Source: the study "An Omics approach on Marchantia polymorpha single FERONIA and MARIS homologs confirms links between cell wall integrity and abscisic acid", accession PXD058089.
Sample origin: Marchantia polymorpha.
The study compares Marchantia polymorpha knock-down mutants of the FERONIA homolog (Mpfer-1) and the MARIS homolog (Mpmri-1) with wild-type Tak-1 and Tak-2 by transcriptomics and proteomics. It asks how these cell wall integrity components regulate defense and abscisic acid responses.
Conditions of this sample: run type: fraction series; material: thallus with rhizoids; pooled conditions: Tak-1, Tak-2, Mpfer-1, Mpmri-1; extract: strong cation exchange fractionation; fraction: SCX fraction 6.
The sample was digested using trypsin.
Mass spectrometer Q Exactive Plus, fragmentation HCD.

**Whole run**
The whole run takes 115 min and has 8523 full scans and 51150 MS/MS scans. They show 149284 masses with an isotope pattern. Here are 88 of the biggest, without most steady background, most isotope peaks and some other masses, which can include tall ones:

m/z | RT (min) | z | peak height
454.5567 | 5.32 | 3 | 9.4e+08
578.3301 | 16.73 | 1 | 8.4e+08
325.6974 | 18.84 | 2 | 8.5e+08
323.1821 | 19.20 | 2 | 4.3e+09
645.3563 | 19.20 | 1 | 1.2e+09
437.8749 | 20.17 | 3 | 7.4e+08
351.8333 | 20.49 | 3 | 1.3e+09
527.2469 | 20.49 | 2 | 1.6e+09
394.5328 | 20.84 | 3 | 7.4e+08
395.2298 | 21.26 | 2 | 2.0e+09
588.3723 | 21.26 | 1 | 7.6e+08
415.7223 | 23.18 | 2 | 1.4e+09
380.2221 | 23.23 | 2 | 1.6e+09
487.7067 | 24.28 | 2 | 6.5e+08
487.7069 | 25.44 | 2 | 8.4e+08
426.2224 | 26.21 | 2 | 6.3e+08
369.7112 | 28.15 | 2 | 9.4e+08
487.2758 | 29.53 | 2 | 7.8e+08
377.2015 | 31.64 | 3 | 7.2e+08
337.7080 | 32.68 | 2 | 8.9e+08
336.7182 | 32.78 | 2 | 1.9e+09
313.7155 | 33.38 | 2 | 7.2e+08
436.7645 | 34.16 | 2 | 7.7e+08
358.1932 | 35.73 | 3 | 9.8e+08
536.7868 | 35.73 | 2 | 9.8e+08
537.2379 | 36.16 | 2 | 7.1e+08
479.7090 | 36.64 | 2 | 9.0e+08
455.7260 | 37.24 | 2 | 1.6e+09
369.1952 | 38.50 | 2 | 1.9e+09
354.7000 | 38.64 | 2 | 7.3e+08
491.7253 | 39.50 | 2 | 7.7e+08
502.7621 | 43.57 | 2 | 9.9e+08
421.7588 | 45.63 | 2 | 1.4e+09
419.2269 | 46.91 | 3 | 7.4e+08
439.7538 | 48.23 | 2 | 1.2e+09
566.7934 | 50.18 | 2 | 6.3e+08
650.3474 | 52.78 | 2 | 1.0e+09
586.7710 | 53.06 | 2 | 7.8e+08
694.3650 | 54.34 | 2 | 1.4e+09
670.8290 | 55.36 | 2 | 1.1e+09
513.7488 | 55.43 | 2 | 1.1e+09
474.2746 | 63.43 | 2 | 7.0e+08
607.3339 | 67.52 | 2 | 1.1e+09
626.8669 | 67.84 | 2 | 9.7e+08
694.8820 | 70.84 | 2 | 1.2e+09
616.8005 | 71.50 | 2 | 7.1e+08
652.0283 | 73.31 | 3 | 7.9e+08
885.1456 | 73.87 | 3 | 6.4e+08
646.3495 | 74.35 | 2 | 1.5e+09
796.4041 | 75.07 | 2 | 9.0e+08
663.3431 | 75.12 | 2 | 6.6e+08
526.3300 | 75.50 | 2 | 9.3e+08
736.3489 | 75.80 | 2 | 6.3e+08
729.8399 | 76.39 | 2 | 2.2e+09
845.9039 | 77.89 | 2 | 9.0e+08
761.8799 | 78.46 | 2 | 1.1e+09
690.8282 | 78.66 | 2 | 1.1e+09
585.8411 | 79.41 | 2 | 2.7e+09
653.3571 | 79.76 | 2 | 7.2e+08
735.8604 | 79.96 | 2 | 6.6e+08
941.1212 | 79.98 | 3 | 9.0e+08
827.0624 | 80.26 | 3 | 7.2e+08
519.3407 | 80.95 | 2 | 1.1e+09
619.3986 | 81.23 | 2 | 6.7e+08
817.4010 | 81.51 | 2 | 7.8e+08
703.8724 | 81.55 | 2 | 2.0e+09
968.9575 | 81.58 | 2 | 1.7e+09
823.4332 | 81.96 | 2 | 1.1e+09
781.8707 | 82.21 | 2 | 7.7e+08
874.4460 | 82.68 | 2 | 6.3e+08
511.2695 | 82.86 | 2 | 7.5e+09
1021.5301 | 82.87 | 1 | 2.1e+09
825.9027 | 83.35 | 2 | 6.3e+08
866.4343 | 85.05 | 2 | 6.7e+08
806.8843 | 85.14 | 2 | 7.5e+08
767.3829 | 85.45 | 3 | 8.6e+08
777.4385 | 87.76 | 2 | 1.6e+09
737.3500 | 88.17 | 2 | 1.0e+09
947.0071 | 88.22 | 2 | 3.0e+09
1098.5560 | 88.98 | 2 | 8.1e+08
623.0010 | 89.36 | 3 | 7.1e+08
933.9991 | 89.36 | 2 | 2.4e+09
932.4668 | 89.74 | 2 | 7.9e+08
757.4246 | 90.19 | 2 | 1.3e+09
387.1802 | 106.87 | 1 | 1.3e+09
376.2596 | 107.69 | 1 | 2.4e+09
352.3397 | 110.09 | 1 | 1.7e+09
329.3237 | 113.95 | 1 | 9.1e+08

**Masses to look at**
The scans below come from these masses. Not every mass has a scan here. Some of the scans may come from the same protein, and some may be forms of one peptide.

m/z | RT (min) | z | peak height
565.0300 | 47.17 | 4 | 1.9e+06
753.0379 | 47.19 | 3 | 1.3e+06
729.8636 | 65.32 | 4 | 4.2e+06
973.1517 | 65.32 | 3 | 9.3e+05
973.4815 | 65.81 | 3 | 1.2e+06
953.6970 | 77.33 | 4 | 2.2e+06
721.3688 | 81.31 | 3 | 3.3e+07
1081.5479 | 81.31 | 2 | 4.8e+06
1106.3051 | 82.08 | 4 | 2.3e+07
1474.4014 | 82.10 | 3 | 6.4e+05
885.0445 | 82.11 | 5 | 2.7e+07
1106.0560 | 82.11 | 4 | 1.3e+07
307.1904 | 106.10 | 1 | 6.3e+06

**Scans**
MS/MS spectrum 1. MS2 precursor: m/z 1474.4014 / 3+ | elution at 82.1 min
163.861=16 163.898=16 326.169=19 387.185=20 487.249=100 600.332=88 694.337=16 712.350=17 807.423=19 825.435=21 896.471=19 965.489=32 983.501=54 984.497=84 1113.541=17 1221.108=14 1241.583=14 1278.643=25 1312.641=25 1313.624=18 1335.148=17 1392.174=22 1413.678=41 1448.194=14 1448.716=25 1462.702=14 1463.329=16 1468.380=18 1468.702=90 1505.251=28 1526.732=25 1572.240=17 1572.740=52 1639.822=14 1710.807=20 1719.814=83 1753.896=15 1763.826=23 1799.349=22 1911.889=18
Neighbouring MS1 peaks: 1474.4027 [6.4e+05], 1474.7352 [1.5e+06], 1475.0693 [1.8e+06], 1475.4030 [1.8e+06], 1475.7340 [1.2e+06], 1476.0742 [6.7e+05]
Possible identities:
1) EKEPEVIASPPTPPEQHDEKDTVDILLTAQEPTADLPQDK (confidence 0.90)
Protein: Uncharacterized protein (MARPO_0081s0068, A0A2R6WKH0)
What each peak is:
487.249	y4
1468.702	prec-NH3+++
600.332	y5
984.497	y9
983.501	b9
1413.678	y13
965.489	b9-H2O
1278.643	b12
1312.641	y12
825.435	b7
387.185	b3
896.471	b8
807.423	b7-H2O
326.169	int PEV
1468.380	prec-H2O+++
1113.541	y10
712.350	b6
694.337	b6-H2O
1241.583	y11
1448.194	b26++

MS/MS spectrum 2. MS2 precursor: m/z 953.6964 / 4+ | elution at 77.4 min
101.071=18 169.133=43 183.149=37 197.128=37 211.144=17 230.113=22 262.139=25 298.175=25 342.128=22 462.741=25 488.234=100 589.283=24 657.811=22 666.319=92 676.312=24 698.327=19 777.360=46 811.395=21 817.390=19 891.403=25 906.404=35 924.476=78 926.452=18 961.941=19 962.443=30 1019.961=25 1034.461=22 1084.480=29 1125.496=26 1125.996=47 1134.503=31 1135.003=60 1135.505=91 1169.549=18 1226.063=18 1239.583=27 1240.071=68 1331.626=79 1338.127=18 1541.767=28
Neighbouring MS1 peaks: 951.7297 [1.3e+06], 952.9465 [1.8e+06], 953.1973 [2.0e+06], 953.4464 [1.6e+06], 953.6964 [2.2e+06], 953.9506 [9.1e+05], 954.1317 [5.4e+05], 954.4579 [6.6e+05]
Possible identities:
1) HDKETSLLPEDEPAAM[+15.9949]AADETPLPVTQETSTPEDK isolated at M+3 (confidence 0.90)
Protein: Uncharacterized protein (MARPO_0081s0068, A0A2R6WKH0)
What each peak is:
488.234	y4
666.319	y12++
1135.505	y10
1331.626	y12
924.476	b8
1135.003	b21++ isotope
1125.996	b21-NH3++
777.360	y7
169.133	int PV-CO
197.128	int PV
183.149	int LP-CO
906.404	y8
1134.503	b21++
962.443	b18++ isotope
1541.767	y14
1125.496	b21-H2O++
298.175	int PVT
462.741	b8++
262.139	y2
676.312	y6
589.283	y5
1034.461	y9
342.128	int PED
657.811	y12-NH3++
230.113	int TQ
811.395	b7
961.941	b18++
817.390	b15++
101.071	imm. Q
211.144	int LP

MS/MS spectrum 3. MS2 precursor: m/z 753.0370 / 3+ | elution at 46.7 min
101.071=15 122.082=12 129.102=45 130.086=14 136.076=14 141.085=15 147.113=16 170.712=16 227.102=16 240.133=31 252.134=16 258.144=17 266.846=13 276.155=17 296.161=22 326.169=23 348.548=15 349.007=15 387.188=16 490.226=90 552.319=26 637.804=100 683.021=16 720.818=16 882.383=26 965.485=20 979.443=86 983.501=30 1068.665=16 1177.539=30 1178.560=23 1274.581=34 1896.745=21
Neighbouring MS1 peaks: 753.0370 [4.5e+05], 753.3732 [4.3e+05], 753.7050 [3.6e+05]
Possible identities:
1) EKEPEVIASPPTPPEQHDEK (confidence 0.90)
Protein: Uncharacterized protein (MARPO_0081s0068, A0A2R6WKH0)
What each peak is:
637.804	y11++
490.226	y8++
979.443	y8
129.102	y1-H2O
1274.581	y11
240.133	b2-H2O
1177.539	y10
983.501	b9
882.383	y7
326.169	int PEV
296.161	int PPT
965.485	b9-H2O
258.144	b2
276.155	y2
227.102	int EP
387.188	b3
147.113	y1
101.071	imm. Q
130.086	y1-NH3

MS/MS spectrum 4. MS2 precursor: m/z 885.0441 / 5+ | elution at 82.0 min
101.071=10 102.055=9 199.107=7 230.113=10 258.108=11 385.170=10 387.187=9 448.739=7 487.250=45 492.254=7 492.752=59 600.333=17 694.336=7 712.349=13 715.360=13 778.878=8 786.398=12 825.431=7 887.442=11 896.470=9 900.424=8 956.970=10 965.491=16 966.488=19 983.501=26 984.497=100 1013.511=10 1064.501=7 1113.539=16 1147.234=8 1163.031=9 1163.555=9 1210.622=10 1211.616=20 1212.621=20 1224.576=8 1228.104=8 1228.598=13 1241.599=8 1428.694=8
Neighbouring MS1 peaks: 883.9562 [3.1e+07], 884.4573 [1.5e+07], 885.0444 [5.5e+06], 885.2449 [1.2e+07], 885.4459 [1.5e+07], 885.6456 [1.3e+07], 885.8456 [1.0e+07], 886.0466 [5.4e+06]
The same neutral mass as scan 1, at another charge and at about the same time. Recurring here: that scan's b7, b8, b9, y4, y5, y9, y10 and y11.
Possible identities:
1) EKEPEVIASPPTPPEQHDEKDTVDILLTAQEPTADLPQDK (confidence 0.90)
Protein: Uncharacterized protein (MARPO_0081s0068, A0A2R6WKH0)
What each peak is:
984.497	y9
492.752	y9++
487.250	y4
983.501	b9
1211.616	y22-H2O++
966.488	b9-H2O isotope
600.333	y5
965.491	b9-H2O
1113.539	y10
712.349	b6
715.360	y6
786.398	y7
887.442	y8
258.108	int EQ
385.170	int PTAD
101.071	imm. Q
230.113	int EQ-CO
102.055	a1
896.470	b8
387.187	b3
1241.599	y11
1224.576	y11-NH3
825.431	b7
199.107	int PT
694.336	b6-H2O
448.739	b8++
492.254	b9++

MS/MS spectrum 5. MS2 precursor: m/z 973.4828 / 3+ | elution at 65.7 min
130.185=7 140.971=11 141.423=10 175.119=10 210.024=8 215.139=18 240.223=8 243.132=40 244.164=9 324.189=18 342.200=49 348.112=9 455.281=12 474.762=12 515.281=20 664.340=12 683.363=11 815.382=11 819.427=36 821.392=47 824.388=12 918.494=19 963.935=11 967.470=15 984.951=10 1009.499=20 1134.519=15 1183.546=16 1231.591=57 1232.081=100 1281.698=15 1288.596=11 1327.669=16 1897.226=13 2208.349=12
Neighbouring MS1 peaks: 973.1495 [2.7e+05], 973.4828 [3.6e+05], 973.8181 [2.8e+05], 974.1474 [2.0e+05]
Possible identities:
1) EIVLPPHEEESVTEPETEKEVPSSPK isolated at M+2 (confidence 0.90)
Protein: Uncharacterized protein (MARPO_0081s0068, A0A2R6WKH0)
What each peak is:
1231.591	y22++
342.200	b3
243.132	b2
515.281	y5
324.189	b3-H2O
215.139	a2
1327.669	y12
1134.519	y20++
664.340	y12++
455.281	b4
244.164	y2

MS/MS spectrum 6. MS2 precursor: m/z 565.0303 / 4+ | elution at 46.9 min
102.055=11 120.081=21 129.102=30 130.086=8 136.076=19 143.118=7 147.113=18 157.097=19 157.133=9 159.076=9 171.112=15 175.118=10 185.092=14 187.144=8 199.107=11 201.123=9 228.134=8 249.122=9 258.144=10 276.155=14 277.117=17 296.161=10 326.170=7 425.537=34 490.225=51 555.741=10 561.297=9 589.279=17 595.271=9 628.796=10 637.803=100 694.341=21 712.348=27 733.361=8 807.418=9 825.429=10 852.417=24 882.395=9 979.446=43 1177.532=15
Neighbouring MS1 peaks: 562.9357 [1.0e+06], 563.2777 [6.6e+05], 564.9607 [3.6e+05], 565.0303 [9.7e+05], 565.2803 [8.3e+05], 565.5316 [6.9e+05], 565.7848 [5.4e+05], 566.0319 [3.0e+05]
The same neutral mass as scan 3, in a different charge state and at about the same time. The peaks in common include scan 3's b2, y1, y2, y7, y8, y8++, y10 and y11++.
Possible identities:
1) EKEPEVIASPPTPPEQHDEK (confidence 0.90)
Protein: Uncharacterized protein (MARPO_0081s0068, A0A2R6WKH0)
What each peak is:
637.803	y11++
490.225	y8++
979.446	y8
425.537	y11+++
129.102	y1-H2O
712.348	b6
694.341	b6-H2O
147.113	y1
589.279	y10++
1177.532	y10
171.112	int PT-CO
276.155	y2
185.092	b3-H2O++
199.107	int PT
102.055	a1
296.161	int PPT
628.796	y11-H2O++
258.144	b2
825.429	b7
807.418	b7-H2O
159.076	int AS
595.271	b5-H2O
882.395	y7
130.086	y1-NH3
326.170	int PEV

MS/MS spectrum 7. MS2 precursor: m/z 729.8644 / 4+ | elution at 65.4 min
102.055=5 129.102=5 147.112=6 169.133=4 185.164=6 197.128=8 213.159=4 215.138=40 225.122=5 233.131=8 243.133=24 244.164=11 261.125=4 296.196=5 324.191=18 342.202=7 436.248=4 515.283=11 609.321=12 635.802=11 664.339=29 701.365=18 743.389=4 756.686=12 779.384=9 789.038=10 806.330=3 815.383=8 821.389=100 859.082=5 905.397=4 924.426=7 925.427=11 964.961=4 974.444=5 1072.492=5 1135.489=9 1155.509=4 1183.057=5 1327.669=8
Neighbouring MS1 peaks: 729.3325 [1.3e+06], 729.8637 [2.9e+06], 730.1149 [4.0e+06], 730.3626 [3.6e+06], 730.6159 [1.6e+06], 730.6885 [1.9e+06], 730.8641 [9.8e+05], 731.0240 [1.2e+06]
Possible identities:
1) EIVLPPHEEESVTEPETEKEVPSSPK (confidence 0.90)
Protein: Uncharacterized protein (MARPO_0081s0068, A0A2R6WKH0)
What each peak is:
821.389	y22+++
215.138	a2
664.339	y12++
243.133	b2
324.191	b3-H2O
756.686	y20+++
515.283	y5
244.164	y2
789.038	y21+++
779.384	y14++
197.128	int VP
1327.669	y12
342.202	b3
185.164	int IV-CO
147.112	y1
129.102	y1-H2O
859.082	y23+++
102.055	a1
1183.057	y21++
225.122	b2-H2O
743.389	y7
213.159	int IV
436.248	y8++
169.133	int VP-CO

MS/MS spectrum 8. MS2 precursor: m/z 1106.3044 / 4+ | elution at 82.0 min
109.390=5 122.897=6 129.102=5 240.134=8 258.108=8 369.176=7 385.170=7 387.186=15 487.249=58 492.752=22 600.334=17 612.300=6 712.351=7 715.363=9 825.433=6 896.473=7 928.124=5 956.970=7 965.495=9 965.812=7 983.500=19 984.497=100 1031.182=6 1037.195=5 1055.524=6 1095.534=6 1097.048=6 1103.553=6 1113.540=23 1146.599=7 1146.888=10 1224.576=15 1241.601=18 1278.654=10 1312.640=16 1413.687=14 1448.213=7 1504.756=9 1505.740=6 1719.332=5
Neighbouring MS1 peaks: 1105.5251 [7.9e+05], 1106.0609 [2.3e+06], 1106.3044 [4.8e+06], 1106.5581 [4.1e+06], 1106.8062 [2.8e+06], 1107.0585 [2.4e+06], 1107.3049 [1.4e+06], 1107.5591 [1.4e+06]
Possible identities:
1) EKEPEVIASPPTPPEQHDEKDTVDILLTAQEPTADLPQDK isolated at M+1 (confidence 0.90)
Protein: Uncharacterized protein (MARPO_0081s0068, A0A2R6WKH0)
What each peak is:
984.497	y9
487.249	y4
1113.540	y10
492.752	y9++
983.500	b9
1241.601	y11
600.334	y5
1312.640	y12
387.186	b3
1224.576	y11-NH3
1413.687	y13
1278.654	b12
1146.888	y31+++
1504.756	b27++
715.363	y6
965.495	b9-H2O
258.108	int EQ
240.134	b2-H2O
1448.213	b26++
965.812	b26+++
712.351	b6
385.170	int PTAD
369.176	b3-H2O
896.473	b8
825.433	b7
1095.534	y10-H2O
1103.553	b30+++
612.300	y11-H2O++
928.124	b25+++
129.102	y1-H2O
1037.195	b28+++
1719.332	b31++

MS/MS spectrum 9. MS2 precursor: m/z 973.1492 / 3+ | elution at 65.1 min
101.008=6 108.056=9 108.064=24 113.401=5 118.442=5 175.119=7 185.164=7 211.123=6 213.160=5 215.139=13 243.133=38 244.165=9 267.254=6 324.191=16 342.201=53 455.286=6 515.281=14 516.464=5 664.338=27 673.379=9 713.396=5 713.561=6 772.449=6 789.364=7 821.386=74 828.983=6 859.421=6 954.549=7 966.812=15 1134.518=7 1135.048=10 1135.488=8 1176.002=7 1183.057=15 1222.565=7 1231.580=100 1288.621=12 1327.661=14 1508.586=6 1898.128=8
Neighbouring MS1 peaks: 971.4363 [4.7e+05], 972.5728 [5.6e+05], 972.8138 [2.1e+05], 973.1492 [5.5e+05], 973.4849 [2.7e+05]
Possible identities:
1) EIVLPPHEEESVTEPETEKEVPSSPK isolated at M+1 (confidence 0.90)
Protein: Uncharacterized protein (MARPO_0081s0068, A0A2R6WKH0)
What each peak is:
1231.580	y22++
342.201	b3
243.133	b2
664.338	y12++
324.191	b3-H2O
966.812	prec-H2O+++
1183.057	y21++
515.281	y5
1327.661	y12
215.139	a2
244.165	y2
1134.518	y20++
185.164	int IV-CO
1222.565	y22-H2O++
455.286	b4
213.160	int IV

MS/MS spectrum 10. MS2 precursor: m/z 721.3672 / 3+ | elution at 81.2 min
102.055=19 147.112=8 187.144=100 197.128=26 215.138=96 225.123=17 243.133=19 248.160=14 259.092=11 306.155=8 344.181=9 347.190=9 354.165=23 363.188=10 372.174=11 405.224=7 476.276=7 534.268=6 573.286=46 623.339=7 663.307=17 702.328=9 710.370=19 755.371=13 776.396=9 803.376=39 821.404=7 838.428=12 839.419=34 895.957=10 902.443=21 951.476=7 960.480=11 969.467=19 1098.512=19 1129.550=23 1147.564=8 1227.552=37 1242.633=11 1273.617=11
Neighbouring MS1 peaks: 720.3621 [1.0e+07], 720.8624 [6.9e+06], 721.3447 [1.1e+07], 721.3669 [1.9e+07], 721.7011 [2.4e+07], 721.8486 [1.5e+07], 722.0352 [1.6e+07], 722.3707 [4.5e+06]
Possible identities:
1) EIELPAHVEEIVTEPEAEK (confidence 0.99)
Protein: Uncharacterized protein (MARPO_0081s0068, A0A2R6WKH0)
What each peak is:
215.138	a2
573.286	y5
803.376	y7
839.419	y15++
354.165	b3-H2O
1129.550	b10-H2O
902.443	y8
102.055	a1
243.133	b2
663.307	int PAHVEE
225.123	b2-H2O
755.371	y13++
1273.617	y11
372.174	b3
960.480	y17++
1242.633	b11-H2O
259.092	int EE
895.957	y16++
347.190	y3
344.181	a3
702.328	y6
306.155	int PAH
147.112	y1
1147.564	b10
405.224	int PAHV
951.476	y17-H2O++
534.268	int PAHVE

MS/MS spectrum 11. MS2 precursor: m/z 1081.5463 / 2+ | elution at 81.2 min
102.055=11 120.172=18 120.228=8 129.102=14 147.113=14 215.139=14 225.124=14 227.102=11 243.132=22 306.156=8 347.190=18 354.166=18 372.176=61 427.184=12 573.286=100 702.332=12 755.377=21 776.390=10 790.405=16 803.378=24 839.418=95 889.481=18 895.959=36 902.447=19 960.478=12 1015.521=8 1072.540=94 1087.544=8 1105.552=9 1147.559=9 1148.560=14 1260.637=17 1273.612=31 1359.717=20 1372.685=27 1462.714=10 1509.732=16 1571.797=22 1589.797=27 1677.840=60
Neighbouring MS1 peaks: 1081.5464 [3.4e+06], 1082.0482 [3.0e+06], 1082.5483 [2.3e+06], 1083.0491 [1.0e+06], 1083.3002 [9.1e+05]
Same neutral mass as scan 10, at another charge and at about the same time. Shared peaks include scan 10's y6, y7, y8, y11, y13++, y15++, y16++ and y17++.
Possible identities:
1) EIELPAHVEEIVTEPEAEK (confidence 0.99)
Protein: Uncharacterized protein (MARPO_0081s0068, A0A2R6WKH0)
What each peak is:
573.286	y5
839.418	y15++
1072.540	prec-H2O++
372.176	b3
1677.840	y15
895.959	y16++
1273.612	y11
1589.797	b14
1372.685	y12
803.378	y7
243.132	b2
1571.797	b14-H2O
755.377	y13++
1359.717	b12
902.447	y8
889.481	b8
347.190	y3
354.166	b3-H2O
1260.637	b11
790.405	b7
1509.732	y13
225.124	b2-H2O
215.139	a2
129.102	y1-H2O
147.113	y1
960.478	y17++
702.332	y6
427.184	int EPEA
102.055	a1
227.102	int EP
1147.559	b10
1015.521	y9
306.156	int PAH

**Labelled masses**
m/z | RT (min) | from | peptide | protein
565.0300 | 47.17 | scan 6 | EKEPEVIASPPTPPEQHDEK | Uncharacterized protein (A0A2R6WKH0)
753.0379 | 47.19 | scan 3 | EKEPEVIASPPTPPEQHDEK | Uncharacterized protein (A0A2R6WKH0)
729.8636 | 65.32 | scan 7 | EIVLPPHEEESVTEPETEKEVPSSPK | Uncharacterized protein (A0A2R6WKH0)
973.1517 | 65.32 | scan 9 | EIVLPPHEEESVTEPETEKEVPSSPK isolated at M+1 | Uncharacterized protein (A0A2R6WKH0)
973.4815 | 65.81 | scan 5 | EIVLPPHEEESVTEPETEKEVPSSPK isolated at M+2 | Uncharacterized protein (A0A2R6WKH0)
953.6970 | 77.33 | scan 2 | HDKETSLLPEDEPAAM[+15.9949]AADETPLPVTQETSTPEDK isolated at M+3 | Uncharacterized protein (A0A2R6WKH0)
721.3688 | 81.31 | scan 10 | EIELPAHVEEIVTEPEAEK | Uncharacterized protein (A0A2R6WKH0)
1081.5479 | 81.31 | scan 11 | EIELPAHVEEIVTEPEAEK | Uncharacterized protein (A0A2R6WKH0)
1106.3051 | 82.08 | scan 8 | EKEPEVIASPPTPPEQHDEKDTVDILLTAQEPTADLPQDK isolated at M+1 | Uncharacterized protein (A0A2R6WKH0)
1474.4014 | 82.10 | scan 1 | EKEPEVIASPPTPPEQHDEKDTVDILLTAQEPTADLPQDK | Uncharacterized protein (A0A2R6WKH0)
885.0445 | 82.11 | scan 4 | EKEPEVIASPPTPPEQHDEKDTVDILLTAQEPTADLPQDK | Uncharacterized protein (A0A2R6WKH0)
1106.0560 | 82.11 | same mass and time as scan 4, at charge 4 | EKEPEVIASPPTPPEQHDEKDTVDILLTAQEPTADLPQDK | Uncharacterized protein (A0A2R6WKH0)
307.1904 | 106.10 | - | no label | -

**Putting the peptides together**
- Scans 1, 2, 3, 4, 5, 6, 7, 8, 9, 10 and 11: 5 peptides of Uncharacterized protein (MARPO_0081s0068, A0A2R6WKH0). These scans cover residues 2398-2416, 2539-2578 and 2625-2685 of its 9934 residues.